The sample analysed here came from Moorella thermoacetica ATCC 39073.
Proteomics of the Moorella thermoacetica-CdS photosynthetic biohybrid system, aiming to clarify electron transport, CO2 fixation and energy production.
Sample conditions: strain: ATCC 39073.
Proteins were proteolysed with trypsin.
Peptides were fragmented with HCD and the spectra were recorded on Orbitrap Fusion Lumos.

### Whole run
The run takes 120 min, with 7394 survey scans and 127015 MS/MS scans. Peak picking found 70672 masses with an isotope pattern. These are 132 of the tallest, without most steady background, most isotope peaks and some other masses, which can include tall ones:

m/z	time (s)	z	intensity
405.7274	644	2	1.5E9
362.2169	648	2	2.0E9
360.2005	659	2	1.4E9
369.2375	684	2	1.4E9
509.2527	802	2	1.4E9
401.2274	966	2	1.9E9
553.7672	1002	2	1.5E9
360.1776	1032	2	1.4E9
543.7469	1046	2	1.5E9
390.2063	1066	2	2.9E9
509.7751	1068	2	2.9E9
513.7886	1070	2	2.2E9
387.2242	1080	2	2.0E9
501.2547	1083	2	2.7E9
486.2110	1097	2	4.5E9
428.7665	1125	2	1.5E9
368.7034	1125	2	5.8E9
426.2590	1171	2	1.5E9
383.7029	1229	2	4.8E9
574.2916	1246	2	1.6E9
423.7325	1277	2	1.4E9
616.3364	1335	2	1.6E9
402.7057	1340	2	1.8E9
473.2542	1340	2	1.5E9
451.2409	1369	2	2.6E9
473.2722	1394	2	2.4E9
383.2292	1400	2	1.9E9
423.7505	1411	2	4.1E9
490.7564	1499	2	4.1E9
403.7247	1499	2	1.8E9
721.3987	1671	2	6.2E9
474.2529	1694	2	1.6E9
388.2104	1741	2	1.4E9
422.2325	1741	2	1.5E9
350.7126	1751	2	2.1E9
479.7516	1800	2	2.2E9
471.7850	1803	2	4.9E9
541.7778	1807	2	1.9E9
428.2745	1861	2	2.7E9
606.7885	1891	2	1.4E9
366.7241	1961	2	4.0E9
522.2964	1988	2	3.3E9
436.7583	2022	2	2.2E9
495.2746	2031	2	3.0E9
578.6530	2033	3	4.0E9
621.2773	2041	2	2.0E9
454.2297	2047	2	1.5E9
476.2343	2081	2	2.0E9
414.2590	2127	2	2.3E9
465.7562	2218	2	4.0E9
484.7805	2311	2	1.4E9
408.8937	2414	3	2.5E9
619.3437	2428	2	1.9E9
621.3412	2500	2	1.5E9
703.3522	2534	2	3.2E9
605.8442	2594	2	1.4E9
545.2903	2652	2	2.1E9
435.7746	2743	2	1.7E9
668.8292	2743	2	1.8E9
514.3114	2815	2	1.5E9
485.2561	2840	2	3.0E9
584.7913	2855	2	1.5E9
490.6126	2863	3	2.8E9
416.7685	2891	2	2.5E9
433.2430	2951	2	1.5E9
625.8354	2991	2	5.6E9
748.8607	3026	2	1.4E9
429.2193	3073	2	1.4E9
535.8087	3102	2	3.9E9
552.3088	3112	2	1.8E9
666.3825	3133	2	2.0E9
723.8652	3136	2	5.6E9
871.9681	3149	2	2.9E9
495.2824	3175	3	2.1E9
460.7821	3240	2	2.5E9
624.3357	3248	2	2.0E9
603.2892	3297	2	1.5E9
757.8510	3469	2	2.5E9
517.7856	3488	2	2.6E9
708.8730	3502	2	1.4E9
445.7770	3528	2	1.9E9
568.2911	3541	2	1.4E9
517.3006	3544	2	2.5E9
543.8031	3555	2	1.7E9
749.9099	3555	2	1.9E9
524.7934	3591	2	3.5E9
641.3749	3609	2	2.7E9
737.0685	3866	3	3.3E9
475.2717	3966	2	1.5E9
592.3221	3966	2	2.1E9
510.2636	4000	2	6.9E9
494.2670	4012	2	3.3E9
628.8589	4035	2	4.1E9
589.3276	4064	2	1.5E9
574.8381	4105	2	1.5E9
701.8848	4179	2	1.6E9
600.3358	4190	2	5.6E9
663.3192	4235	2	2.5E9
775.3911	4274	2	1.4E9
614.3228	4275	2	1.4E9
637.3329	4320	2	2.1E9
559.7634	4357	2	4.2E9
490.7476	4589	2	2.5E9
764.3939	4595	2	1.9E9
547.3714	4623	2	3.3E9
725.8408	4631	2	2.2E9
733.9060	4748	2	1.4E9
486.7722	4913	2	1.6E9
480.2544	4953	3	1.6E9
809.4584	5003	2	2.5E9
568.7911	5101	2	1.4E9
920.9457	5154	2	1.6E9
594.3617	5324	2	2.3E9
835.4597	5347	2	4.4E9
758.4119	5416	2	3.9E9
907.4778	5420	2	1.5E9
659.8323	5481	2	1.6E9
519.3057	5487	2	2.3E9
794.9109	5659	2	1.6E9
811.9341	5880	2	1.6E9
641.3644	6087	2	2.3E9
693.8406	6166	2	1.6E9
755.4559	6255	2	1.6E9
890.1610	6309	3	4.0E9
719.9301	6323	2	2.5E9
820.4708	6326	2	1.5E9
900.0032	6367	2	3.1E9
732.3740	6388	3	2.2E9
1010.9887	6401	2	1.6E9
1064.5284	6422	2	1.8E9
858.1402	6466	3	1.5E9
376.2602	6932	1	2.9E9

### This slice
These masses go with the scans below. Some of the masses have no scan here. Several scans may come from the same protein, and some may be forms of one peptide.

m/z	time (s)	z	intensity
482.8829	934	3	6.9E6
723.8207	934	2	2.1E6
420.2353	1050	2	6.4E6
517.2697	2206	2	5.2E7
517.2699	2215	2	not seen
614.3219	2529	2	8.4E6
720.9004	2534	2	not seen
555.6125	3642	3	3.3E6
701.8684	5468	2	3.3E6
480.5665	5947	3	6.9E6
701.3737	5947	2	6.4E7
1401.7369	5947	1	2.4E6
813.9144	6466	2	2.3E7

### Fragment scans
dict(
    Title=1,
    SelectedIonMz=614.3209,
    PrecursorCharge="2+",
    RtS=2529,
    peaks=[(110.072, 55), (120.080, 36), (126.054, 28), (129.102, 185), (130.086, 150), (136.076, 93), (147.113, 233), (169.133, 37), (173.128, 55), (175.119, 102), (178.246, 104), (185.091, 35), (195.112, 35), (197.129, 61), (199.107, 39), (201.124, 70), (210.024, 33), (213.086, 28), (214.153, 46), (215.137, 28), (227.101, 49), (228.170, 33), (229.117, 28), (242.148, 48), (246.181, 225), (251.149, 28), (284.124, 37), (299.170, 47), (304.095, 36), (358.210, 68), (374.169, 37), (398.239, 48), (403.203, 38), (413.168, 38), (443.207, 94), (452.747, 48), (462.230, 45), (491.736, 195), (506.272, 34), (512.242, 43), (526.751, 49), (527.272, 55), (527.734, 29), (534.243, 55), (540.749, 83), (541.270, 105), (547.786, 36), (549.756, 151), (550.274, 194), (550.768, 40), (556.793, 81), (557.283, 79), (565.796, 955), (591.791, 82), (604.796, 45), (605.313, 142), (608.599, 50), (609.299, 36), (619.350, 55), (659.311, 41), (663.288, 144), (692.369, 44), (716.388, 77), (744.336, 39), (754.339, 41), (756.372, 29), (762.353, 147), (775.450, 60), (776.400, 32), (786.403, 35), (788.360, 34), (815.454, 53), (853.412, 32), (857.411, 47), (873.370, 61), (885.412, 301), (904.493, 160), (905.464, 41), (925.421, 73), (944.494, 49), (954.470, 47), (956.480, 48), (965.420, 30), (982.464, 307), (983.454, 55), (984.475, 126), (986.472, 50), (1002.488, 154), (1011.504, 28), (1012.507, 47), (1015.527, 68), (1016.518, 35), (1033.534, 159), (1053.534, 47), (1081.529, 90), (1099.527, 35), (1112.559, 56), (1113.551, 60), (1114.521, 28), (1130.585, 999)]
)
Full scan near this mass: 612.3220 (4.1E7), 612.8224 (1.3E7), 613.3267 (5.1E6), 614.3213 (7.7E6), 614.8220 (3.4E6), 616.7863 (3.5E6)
Annotation:
- y1+ +K, 147.113
- y2+ +V, 246.181
- y5+ +PFE, 619.350
- y6+ +R, 775.450
- y7+ +E, 904.493
- y7++, 452.747
- y8+ +E, 1033.534
- y9+ +P, 1130.585
- y9++, 565.796
- b2+ +PP, 195.112
- b5+ +EER, 609.299
- b8+ +PFE, 982.464
- b8++, 491.736
- b9+ +V, 1081.529
- b9++, 541.270
- y1-H2O+, 129.102
- y1-NH3+, 130.086
- y2-H2O+, 228.170
- y8-H2O+, 1015.527
- y9-NH3+, 1113.551
- y9-H2O++, 556.793
- y9-NH3++, 557.283
- a8+, 954.470
- a9+, 1053.534
- precursor-H2O++, 605.313
- int PE-CO, 199.107
- int EV-CO, 201.124
- int PE, 227.101
- int EV, 229.117
- int PFE, 374.169
- int PEERPF, 756.372
- Imm-F, 120.080
Rank 1: PPEERPFEVK
P(correct): 99%
Alternatives: none in contention
Source protein: 4Fe-4S ferredoxin-type domain-containing protein (Moth_1633, Q2RI04)

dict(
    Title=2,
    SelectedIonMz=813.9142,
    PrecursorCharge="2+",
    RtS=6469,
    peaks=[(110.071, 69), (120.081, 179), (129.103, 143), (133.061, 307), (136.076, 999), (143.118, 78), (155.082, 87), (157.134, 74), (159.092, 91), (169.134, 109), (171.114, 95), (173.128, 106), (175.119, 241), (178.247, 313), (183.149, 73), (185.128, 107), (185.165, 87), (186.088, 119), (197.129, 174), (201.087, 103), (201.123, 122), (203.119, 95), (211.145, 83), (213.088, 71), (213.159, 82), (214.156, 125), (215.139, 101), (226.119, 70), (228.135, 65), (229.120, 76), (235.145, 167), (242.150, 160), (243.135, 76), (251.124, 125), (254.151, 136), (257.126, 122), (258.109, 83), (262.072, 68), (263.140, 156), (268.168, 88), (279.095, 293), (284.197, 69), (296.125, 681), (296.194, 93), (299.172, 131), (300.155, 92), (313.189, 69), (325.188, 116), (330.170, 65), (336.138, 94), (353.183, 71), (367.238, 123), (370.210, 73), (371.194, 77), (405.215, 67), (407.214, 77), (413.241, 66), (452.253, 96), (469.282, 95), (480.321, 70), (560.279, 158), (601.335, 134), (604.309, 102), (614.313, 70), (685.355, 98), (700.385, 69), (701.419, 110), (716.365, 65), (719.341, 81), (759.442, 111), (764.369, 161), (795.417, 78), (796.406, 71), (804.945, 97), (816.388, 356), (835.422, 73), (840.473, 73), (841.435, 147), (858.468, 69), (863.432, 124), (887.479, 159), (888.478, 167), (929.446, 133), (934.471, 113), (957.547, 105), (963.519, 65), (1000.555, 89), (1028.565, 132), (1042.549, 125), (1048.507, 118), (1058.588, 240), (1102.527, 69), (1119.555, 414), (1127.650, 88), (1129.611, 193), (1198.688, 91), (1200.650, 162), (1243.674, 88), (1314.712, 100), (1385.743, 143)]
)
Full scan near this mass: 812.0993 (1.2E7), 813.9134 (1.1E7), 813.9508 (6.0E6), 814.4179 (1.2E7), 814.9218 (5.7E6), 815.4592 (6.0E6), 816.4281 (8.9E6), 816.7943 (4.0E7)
Annotation:
- y1+ +N, 133.061
- y2+ +Y, 296.125
- b3+ +FMG, 336.138
- b7+, 764.369
- b8+ +V, 863.432
- b9+ +A, 934.471
- b10+ +N, 1048.507
- b11+ +A, 1119.555
- y2-NH3+, 279.095
- b11-NH3+, 1102.527
- a2+, 251.124
- int ANA, 257.126
- int LVA, 284.197
- int NAL, 299.172
- int ANAL, 370.210
- int ELVA, 413.241
- Imm-F, 120.081
- Imm-Y, 136.076
Rank 1: FMGVSELVANALVYN
P(correct): 99%
Alternatives: none in contention
Source protein: 4Fe-4S ferredoxin-type domain-containing protein (Moth_1633, Q2RI04)

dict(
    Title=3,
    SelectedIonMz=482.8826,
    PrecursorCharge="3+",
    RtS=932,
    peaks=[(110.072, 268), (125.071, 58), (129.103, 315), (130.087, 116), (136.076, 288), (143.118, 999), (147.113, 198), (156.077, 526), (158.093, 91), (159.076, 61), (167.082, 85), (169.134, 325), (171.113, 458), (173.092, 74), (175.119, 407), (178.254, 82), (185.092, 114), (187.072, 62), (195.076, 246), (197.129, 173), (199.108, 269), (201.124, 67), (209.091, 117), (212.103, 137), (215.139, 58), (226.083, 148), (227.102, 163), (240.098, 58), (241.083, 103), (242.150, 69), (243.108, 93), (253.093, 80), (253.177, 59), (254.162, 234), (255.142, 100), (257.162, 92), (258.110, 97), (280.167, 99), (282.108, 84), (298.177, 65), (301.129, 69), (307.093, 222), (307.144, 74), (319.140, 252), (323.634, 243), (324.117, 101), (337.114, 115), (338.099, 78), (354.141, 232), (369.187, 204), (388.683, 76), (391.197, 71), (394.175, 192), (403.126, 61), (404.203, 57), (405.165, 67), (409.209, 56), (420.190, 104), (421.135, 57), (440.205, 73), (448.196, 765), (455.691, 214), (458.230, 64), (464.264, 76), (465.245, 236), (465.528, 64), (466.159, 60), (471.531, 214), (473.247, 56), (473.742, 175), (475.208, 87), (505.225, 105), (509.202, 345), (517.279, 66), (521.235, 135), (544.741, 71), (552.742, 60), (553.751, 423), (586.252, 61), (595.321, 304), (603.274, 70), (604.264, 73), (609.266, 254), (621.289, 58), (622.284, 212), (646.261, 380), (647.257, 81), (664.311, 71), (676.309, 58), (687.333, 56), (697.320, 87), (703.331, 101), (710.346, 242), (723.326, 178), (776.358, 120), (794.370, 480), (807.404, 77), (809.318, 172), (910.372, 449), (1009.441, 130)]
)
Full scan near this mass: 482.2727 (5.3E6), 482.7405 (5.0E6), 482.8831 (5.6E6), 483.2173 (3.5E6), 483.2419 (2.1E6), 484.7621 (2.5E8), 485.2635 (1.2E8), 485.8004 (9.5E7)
Annotation:
- y1+ +K, 147.113
- y2+ +C[Carbamidomethyl], 307.144
- y3+ +S, 394.175
- y4+ +D, 509.202
- y5+ +H, 646.261
- y5++, 323.634
- y6+ +Y, 809.318
- y6++, 405.165
- y7+ +T, 910.372
- y7++, 455.691
- y8+ +V, 1009.441
- y8++, 505.225
- y9++ +P, 553.751
- b2+ +NP, 212.103
- y1-H2O+, 129.103
- y1-NH3+, 130.087
- y9-H2O++, 544.741
- y10-H2O++, 609.266
- b2-NH3+, 195.076
- b3-NH3+, 324.117
- b4-H2O+, 420.190
- b6-NH3+, 621.289
- int PVT-H2O, 280.167
- int PVT, 298.177
- int PEPVTY, 687.333
- Imm-H, 110.072
- Imm-Y, 136.076
Rank 1: NPEPVTYHDSC[Carbamidomethyl]K
P(correct): 99%
Alternatives: none in contention
Source protein: 4Fe-4S ferredoxin-type domain-containing protein (Moth_1633, Q2RI04)
Another precursor seems to contribute: RPDGSYIR, 2+, precursor 482.26. Ions: y1+ 175.119, b2+ 254.162, b3+ 369.187, y5+ 595.321, b6+ 676.309, y6+ 710.346, y7+ 807.404

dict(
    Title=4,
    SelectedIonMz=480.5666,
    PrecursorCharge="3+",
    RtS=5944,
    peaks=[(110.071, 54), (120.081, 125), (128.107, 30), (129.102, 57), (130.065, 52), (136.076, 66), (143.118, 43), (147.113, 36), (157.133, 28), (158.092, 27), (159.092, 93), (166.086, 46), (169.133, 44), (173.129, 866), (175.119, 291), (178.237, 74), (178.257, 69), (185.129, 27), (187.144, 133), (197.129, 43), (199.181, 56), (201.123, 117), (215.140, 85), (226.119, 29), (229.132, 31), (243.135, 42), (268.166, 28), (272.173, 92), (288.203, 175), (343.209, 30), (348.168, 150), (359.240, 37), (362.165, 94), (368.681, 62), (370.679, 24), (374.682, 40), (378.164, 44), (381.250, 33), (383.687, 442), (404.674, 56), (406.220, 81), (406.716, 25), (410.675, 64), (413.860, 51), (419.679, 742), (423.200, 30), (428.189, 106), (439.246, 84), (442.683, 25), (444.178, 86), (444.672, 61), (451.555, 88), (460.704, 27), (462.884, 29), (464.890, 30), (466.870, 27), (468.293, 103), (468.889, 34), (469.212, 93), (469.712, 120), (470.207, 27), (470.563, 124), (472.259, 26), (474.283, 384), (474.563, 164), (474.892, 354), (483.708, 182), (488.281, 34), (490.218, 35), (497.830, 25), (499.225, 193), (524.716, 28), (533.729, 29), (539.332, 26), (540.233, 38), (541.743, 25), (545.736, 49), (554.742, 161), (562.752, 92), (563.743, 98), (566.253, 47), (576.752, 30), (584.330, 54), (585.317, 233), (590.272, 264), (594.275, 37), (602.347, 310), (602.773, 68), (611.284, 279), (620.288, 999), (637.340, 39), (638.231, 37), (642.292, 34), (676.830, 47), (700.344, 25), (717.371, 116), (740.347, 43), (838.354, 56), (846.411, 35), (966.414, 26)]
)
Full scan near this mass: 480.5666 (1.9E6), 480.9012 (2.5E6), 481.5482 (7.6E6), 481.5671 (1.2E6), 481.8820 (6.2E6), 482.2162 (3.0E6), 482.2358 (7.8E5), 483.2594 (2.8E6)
Annotation:
- y1+ +R, 175.119
- y2+ +I, 288.203
- y3+ +W, 474.283
- y4+ +Q, 602.347
- y5+ +D, 717.371
- y6++ +E[Cation:Ca], 442.683
- y7++ +L, 499.225
- y8++ +E, 563.743
- y9++ +L, 620.288
- y9+++, 413.860
- y10++ +I, 676.830
- y10+++, 451.555
- b2+ +SI, 201.123
- b7+, 838.354
- b8+ +Q, 966.414
- y1-NH3+, 158.092
- y3-NH3++, 229.132
- y4-H2O+, 584.330
- y4-NH3+, 585.317
- y5-NH3+, 700.344
- y7-H2O++, 490.218
- y8-H2O++, 554.742
- y9-H2O++, 611.284
- a2+, 173.129
- precursor-H2O+++, 474.563
- precursor-NH3+++, 474.892
- int LE-CO, 215.140
- int LE, 243.135
- Imm-W, 159.092
Rank 1: SILELEDQWIR and a calcium ion in place of two protons (+37.947 Da), position not fixed by the fragments
P(correct): 90%
Alternatives: none in contention
Source protein: 4Fe-4S ferredoxin-type domain-containing protein (Moth_1633, Q2RI04)

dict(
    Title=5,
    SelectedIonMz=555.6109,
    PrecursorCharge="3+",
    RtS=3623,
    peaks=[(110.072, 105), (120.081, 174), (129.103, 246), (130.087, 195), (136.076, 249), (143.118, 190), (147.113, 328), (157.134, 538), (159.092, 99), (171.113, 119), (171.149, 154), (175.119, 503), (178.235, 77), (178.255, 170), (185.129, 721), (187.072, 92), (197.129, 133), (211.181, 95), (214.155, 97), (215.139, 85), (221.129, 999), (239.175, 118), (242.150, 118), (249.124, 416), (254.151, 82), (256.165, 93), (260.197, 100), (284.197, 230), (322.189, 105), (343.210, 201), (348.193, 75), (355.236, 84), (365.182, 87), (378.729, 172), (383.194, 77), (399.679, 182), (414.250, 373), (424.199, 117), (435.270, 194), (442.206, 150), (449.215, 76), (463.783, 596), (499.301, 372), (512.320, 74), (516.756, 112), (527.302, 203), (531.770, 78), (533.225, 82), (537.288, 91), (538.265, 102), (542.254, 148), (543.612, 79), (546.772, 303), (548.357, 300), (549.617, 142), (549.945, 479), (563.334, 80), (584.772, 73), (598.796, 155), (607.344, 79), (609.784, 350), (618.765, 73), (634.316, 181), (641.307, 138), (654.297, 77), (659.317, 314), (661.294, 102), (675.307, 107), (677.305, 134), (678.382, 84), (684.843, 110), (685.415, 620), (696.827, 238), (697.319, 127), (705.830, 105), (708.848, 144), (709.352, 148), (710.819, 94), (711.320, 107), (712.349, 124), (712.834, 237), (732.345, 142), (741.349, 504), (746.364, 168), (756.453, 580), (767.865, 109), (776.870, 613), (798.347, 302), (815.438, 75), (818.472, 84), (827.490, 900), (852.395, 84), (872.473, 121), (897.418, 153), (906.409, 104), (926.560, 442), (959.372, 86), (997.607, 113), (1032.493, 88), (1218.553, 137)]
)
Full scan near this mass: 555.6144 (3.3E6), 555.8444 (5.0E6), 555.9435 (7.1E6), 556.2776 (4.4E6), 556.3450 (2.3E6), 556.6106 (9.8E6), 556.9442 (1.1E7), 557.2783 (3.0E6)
Annotation:
- y1+ +K, 147.113
- y2+ +L, 260.197
- y5+ +FEA, 607.344
- y6+ +A, 678.382
- y7+ +H, 815.438
- y8+ +G, 872.473
- y9+ +C[Carbamidomethyl], 1032.493
- y9++, 516.756
- y11+ +GE, 1218.553
- y11++, 609.784
- y12++ +V, 659.317
- y13++ +V, 708.848
- b2+ +TF, 249.124
- b3+ +V, 348.193
- y1-H2O+, 129.103
- y1-NH3+, 130.087
- a2+, 221.129
- Imm-H, 110.072
- Imm-F, 120.081
- y13++ M+1, 709.352
Rank 1: TFVVGEC[Carbamidomethyl]GHAFEALK
P(correct): 99%
Alternatives: none in contention
Source protein: 4Fe-4S ferredoxin-type domain-containing protein (Moth_1633, Q2RI04)
Another precursor seems to contribute: LAVAAHLLFR, 2+, precursor 555.84. Ions: y1+ 175.119, b2+ 185.129, b3+ 284.197, y2+ 322.189, b4+ 355.236, y3+ 435.270, y4+ 548.357, b6+ 563.334, y5+ 685.415, y6+ 756.453, y7+ 827.490, y8+ 926.560

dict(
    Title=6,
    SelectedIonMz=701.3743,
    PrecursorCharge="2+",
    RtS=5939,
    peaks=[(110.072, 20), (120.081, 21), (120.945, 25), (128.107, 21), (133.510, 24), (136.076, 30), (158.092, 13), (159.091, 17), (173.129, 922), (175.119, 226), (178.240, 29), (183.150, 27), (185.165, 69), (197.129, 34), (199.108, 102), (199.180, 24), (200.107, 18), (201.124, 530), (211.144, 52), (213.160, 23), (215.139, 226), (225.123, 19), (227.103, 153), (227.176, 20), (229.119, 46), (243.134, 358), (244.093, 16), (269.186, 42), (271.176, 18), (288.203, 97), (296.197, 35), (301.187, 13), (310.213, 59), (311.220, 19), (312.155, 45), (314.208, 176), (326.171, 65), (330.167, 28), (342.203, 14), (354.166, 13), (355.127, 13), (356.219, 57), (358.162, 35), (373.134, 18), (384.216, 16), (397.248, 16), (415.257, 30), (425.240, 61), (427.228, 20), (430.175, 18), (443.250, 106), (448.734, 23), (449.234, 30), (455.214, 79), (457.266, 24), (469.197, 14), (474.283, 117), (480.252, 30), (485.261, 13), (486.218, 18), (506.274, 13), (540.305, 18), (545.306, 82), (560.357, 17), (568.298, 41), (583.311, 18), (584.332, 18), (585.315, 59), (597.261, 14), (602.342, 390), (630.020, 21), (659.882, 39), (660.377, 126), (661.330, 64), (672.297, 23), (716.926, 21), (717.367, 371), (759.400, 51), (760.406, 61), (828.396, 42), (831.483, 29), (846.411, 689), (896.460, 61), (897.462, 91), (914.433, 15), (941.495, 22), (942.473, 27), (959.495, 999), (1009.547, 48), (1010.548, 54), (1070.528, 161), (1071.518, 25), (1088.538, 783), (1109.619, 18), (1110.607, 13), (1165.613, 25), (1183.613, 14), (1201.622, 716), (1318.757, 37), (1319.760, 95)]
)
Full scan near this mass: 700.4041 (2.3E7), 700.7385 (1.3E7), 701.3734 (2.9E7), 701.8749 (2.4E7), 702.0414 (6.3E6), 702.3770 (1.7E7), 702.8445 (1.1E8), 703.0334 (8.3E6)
Relative to scan 4, this peptide measures about 37.94 Da lighter. The peaks in common include scan 4's b2+, y1+, y2+, y3+, y4+ and y5+. Moved by the same mass, divided by the ion's charge: scan 4's y7++ to 480.252.
Annotation:
- y1+ +R, 175.119
- y2+ +I, 288.203
- y3+ +W, 474.283
- y4+ +Q, 602.342
- y5+ +D, 717.367
- y6+ +E, 846.411
- y7+ +L, 959.495
- y7++, 480.252
- y8+ +E, 1088.538
- y9+ +L, 1201.622
- b2+ +SI, 201.124
- b3+ +L, 314.208
- b4+ +E, 443.250
- y1-NH3+, 158.092
- y2-NH3+, 271.176
- y4-H2O+, 584.332
- y4-NH3+, 585.315
- y6-H2O+, 828.396
- y7-NH3+, 942.473
- y8-H2O+, 1070.528
- y8-NH3+, 1071.518
- y9-H2O+, 1183.613
- b3-H2O+, 296.197
- b4-H2O+, 425.240
- a2+, 173.129
- a4+, 415.257
- int IL-CO, 199.180
- int LE-CO, 215.139
- int LE-H2O, 225.123
- int IL, 227.176
- int LE, 243.134
- int DQ, 244.093
- int EDQ-H2O, 355.127
- int ILE, 356.219
- int LED, 358.162
- int EDQ, 373.134
- int DQW, 430.175
- int LELE, 485.261
- int LEDQ, 486.218
- Imm-W, 159.091
Rank 1: SILELEDQWIR
P(correct): 99%
Alternatives: none in contention
Source protein: 4Fe-4S ferredoxin-type domain-containing protein (Moth_1633, Q2RI04)

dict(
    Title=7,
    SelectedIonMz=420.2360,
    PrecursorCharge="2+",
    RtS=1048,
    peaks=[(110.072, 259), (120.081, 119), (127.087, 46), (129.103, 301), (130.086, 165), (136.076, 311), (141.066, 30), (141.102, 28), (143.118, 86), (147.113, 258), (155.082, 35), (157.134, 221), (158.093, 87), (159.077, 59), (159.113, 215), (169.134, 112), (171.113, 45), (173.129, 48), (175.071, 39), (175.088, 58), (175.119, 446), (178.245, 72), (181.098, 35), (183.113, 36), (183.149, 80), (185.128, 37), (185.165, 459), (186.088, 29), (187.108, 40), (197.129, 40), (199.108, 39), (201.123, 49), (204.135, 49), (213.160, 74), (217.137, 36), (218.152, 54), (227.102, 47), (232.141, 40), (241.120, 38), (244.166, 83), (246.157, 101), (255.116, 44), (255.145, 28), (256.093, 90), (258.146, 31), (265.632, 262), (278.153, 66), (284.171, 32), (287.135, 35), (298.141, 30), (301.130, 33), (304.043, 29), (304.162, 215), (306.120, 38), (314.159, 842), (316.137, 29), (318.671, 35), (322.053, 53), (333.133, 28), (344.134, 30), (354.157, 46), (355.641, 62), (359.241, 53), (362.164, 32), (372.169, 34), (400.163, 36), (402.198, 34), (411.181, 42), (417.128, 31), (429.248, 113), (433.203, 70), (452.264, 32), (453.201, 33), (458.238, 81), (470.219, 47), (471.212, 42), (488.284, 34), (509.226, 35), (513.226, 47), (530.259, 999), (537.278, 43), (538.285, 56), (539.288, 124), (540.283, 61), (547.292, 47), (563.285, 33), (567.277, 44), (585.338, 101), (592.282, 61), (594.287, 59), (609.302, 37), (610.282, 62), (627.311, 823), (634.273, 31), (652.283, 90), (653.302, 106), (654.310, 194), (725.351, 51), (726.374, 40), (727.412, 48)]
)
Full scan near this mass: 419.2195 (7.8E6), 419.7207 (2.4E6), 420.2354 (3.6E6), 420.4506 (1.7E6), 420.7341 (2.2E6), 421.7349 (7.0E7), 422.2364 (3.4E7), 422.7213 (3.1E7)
Annotation:
- y1+ +R, 175.119
- y2+ +E, 304.162
- y3+ +E, 433.203
- y4+ +P, 530.259
- y4++, 265.632
- y5+ +P, 627.311
- y5++, 314.159
- y6+ +V, 726.374
- b2+ +LV, 213.160
- y1-NH3+, 158.093
- y2-NH3+, 287.135
- y4-NH3+, 513.226
- y5-H2O+, 609.302
- y5-NH3+, 610.282
- a2+, 185.165
- int VP-CO, 169.134
- int VP, 197.129
- int PE-CO, 199.108
- int PE, 227.102
- int PPEE, 453.201
Rank 1: LVPPEER
P(correct): 99%
Alternatives: none in contention
Source protein: 4Fe-4S ferredoxin-type domain-containing protein (Moth_1633, Q2RI04)

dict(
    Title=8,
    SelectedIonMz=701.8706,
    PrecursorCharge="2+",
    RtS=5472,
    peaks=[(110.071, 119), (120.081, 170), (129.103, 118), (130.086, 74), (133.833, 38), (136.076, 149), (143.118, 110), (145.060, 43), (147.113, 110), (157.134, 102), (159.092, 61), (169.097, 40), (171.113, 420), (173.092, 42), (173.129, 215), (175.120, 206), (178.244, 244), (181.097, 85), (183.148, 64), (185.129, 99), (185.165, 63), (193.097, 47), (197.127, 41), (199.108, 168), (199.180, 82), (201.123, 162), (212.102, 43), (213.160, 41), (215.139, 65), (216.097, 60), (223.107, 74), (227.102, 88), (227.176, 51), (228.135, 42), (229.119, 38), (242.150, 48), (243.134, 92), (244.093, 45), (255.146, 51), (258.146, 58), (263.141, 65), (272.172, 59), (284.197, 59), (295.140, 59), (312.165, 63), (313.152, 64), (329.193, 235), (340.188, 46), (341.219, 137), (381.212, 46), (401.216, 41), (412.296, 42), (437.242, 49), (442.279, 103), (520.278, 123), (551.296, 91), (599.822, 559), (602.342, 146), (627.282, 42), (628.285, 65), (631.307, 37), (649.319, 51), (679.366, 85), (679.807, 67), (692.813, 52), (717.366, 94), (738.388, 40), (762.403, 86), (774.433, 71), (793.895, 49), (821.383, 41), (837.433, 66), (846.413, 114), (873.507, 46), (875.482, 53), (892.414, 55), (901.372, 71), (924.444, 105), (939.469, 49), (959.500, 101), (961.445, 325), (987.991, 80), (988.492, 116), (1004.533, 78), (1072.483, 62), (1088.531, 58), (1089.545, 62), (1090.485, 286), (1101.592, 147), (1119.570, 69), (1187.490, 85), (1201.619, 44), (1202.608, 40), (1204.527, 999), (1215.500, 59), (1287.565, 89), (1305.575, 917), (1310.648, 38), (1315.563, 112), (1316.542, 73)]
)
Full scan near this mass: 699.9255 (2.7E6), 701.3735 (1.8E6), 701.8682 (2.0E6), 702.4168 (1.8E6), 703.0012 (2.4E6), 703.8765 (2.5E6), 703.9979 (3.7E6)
Annotation:
- y1+ +R, 175.120
- y4+ +QWI, 602.342
- y5+ +D, 717.366
- y6+ +E, 846.413
- y7+ +L, 959.500
- y8+ +E, 1088.531
- y9+ +L, 1201.619
- b2+ +SI, 201.123
- a2+, 173.129
- Imm-W, 159.092
Rank 1: SILELEDQWIR as its M+1 isotope
P(correct): 85%
Alternatives: something unlisted (confidence 15%)
Source protein: 4Fe-4S ferredoxin-type domain-containing protein (Moth_1633, Q2RI04)

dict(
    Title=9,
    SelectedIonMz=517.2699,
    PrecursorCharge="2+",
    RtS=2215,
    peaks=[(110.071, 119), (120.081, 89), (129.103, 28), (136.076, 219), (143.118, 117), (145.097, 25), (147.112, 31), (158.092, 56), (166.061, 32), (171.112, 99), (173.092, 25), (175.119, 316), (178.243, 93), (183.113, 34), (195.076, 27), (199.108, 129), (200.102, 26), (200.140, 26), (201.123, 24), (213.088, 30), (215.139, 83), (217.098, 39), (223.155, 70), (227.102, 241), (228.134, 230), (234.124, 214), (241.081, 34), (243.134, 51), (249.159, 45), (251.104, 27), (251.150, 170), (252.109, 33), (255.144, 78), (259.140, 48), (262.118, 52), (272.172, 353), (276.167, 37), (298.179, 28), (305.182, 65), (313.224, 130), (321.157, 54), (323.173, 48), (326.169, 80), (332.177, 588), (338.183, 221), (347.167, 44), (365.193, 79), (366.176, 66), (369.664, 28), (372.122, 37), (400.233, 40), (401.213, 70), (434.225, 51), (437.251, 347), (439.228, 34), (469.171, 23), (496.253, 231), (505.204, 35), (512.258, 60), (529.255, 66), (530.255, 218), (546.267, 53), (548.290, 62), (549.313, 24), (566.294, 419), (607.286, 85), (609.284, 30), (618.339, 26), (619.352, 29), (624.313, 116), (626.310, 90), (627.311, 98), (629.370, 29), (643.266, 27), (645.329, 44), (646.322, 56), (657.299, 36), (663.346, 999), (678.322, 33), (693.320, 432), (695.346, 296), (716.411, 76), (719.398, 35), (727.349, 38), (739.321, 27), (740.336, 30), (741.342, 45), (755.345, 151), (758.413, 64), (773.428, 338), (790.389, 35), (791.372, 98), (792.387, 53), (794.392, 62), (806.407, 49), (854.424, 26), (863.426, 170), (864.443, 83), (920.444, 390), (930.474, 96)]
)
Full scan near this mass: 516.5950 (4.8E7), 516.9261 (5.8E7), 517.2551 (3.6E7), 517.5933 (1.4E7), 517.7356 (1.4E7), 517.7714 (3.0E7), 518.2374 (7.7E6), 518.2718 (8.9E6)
Annotation:
- y1+ +R, 175.119
- y2+ +P, 272.172
- y3+ +E, 401.213
- y4+ +E, 530.255
- y5+ +Y, 693.320
- y5++, 347.167
- y6+ +L, 806.407
- y7+ +G, 863.426
- y8+ +G, 920.444
- b2+ +LG, 171.112
- b3+ +G, 228.134
- y1-NH3+, 158.092
- y2-NH3+, 255.144
- a2+, 143.118
- a3+, 200.140
- Imm-Y, 136.076
Rank 1: LGGLYEEPR
P(correct): 99%
Alternatives: none in contention
Source protein: 4Fe-4S ferredoxin-type domain-containing protein (Moth_1633, Q2RI04)
Another precursor seems to contribute: IHNFNEVAQGYTR, 3+, precursor 516.93. Ions: b2+ 251.150, y2+ 276.167, b3+ 365.193, y3+ 439.228, y4+ 496.253, b4+ 512.258, y5+ 624.313, y6+ 695.346, b6+ 755.345

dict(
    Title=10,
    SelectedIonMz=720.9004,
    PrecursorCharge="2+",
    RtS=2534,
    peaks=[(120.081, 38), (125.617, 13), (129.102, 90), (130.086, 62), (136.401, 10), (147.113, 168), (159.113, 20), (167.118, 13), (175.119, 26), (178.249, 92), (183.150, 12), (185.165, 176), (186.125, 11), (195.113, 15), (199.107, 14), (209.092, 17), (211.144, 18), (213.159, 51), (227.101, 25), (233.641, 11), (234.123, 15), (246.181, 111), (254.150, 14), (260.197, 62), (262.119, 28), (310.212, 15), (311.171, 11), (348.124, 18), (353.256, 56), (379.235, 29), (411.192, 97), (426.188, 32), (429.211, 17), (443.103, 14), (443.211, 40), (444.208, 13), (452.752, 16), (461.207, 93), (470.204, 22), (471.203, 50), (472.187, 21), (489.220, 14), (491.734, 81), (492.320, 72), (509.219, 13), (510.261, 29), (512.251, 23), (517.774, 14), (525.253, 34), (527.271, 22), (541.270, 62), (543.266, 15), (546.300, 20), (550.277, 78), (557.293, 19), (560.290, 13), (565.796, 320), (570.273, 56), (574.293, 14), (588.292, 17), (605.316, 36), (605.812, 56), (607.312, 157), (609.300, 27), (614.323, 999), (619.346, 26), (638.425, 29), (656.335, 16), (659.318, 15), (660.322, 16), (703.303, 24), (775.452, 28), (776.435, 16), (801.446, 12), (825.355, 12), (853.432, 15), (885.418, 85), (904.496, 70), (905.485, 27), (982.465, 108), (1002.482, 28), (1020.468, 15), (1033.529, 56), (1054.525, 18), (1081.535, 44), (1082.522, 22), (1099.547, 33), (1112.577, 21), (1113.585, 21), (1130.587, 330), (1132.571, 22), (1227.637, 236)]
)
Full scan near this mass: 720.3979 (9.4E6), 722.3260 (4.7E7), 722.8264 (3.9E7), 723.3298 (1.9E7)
Annotation:
- y1+ +K, 147.113
- y2+ +V, 246.181
- y5+ +PFE, 619.346
- y6+ +R, 775.452
- y7+ +E, 904.496
- y7++, 452.752
- y8+ +E, 1033.529
- y9+ +P, 1130.587
- y9++, 565.796
- y10+ +P, 1227.637
- y10++, 614.323
- b2+ +LV, 213.159
- b3+ +P, 310.212
- y1-H2O+, 129.102
- y1-NH3+, 130.086
- y9-H2O+, 1112.577
- y10-H2O++, 605.316
- y10-NH3++, 605.812
- a2+, 185.165
- int PP-CO, 167.118
- int PP, 195.113
- int PE-CO, 199.107
- int PE-H2O, 209.092
- int PE, 227.101
- int PPEER, 609.300
- Imm-F, 120.081
- y9-H2O+ M+1, 1113.585
Rank 1: LVPPEERPFEVK as its M+1 isotope
P(correct): 99%
Alternatives: none in contention
Source protein: 4Fe-4S ferredoxin-type domain-containing protein (Moth_1633, Q2RI04)

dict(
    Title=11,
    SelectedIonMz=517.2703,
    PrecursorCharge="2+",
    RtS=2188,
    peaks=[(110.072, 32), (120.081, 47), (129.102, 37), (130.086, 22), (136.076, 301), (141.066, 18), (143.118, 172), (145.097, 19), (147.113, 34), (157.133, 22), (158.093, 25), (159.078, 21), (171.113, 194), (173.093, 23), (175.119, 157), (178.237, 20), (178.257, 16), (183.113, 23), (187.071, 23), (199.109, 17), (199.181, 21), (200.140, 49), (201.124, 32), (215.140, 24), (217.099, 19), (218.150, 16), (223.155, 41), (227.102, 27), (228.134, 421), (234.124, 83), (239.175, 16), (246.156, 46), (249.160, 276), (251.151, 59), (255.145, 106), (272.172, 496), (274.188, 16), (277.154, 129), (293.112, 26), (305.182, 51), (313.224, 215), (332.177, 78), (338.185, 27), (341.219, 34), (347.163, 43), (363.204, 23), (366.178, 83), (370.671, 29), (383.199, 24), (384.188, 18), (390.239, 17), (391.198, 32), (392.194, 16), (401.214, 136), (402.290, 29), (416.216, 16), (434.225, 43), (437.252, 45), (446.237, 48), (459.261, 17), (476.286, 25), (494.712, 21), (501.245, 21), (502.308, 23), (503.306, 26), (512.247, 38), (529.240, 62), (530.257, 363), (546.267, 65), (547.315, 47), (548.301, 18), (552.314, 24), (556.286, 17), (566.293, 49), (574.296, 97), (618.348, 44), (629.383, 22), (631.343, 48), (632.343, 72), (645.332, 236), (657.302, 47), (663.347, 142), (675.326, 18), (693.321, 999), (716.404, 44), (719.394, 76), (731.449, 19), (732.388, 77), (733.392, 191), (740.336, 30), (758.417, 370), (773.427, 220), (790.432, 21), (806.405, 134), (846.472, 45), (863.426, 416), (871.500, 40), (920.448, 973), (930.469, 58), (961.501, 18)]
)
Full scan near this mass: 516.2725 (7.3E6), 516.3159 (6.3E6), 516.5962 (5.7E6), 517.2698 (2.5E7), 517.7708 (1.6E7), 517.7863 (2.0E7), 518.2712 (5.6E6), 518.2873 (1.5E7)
Same precursor as scan 9 and at about the same time. Shared peaks include scan 9's y2+, y3+, y4+, y5+, y5++, y6+, y7+ and y8+.
Annotation:
- y1+ +R, 175.119
- y2+ +P, 272.172
- y3+ +E, 401.214
- y4+ +E, 530.257
- y5+ +Y, 693.321
- y5++, 347.163
- y6+ +L, 806.405
- y7+ +G, 863.426
- y8+ +G, 920.448
- b2+ +LG, 171.113
- b3+ +G, 228.134
- b4+ +L, 341.219
- y1-NH3+, 158.093
- y2-NH3+, 255.145
- y3-NH3+, 384.188
- y4-H2O+, 512.247
- a2+, 143.118
- a3+, 200.140
- a4+, 313.224
- int EP-CO, 199.109
- int EP, 227.102
- int YE, 293.112
- int GGLY, 391.198
- Imm-Y, 136.076
Rank 1: LGGLYEEPR
P(correct): 99%
Alternatives: none in contention
Source protein: 4Fe-4S ferredoxin-type domain-containing protein (Moth_1633, Q2RI04)
Another precursor seems to contribute: YLLAQAEAR, 2+, precursor 517.79. Ions: y2+ 246.156, b2+ 277.154, b3+ 390.239, y4+ 446.237, y5+ 574.296, y6+ 645.332, y7+ 758.417, y8+ 871.500

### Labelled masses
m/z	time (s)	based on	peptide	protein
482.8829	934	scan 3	NPEPVTYHDSC[Carbamidomethyl]K	4Fe-4S ferredoxin-type domain-containing protein (Q2RI04)
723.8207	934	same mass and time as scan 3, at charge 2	NPEPVTYHDSC[Carbamidomethyl]K	4Fe-4S ferredoxin-type domain-containing protein (Q2RI04)
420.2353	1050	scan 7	LVPPEER	4Fe-4S ferredoxin-type domain-containing protein (Q2RI04)
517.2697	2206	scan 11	LGGLYEEPR	4Fe-4S ferredoxin-type domain-containing protein (Q2RI04)
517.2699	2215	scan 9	LGGLYEEPR	4Fe-4S ferredoxin-type domain-containing protein (Q2RI04)
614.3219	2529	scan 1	PPEERPFEVK	4Fe-4S ferredoxin-type domain-containing protein (Q2RI04)
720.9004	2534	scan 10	LVPPEERPFEVK as its M+1 isotope	4Fe-4S ferredoxin-type domain-containing protein (Q2RI04)
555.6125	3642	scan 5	TFVVGEC[Carbamidomethyl]GHAFEALK	4Fe-4S ferredoxin-type domain-containing protein (Q2RI04)
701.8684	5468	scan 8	SILELEDQWIR as its M+1 isotope	4Fe-4S ferredoxin-type domain-containing protein (Q2RI04)
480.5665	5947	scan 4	SILELEDQWIR with a calcium ion in place of two protons (+37.947 Da) (unlocalised)	4Fe-4S ferredoxin-type domain-containing protein (Q2RI04)
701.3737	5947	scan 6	SILELEDQWIR	4Fe-4S ferredoxin-type domain-containing protein (Q2RI04)
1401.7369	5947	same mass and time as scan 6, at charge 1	SILELEDQWIR	4Fe-4S ferredoxin-type domain-containing protein (Q2RI04)
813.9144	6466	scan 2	FMGVSELVANALVYN	4Fe-4S ferredoxin-type domain-containing protein (Q2RI04)

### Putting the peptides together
- Scans 1, 2, 3, 4, 5, 6, 7, 8, 9, 10 and 11: 8 peptides of 4Fe-4S ferredoxin-type domain-containing protein (Moth_1633, Q2RI04). These scans cover residues 284-298, 304-326, 337-348, 352-360 and 445-459 of its 459 residues.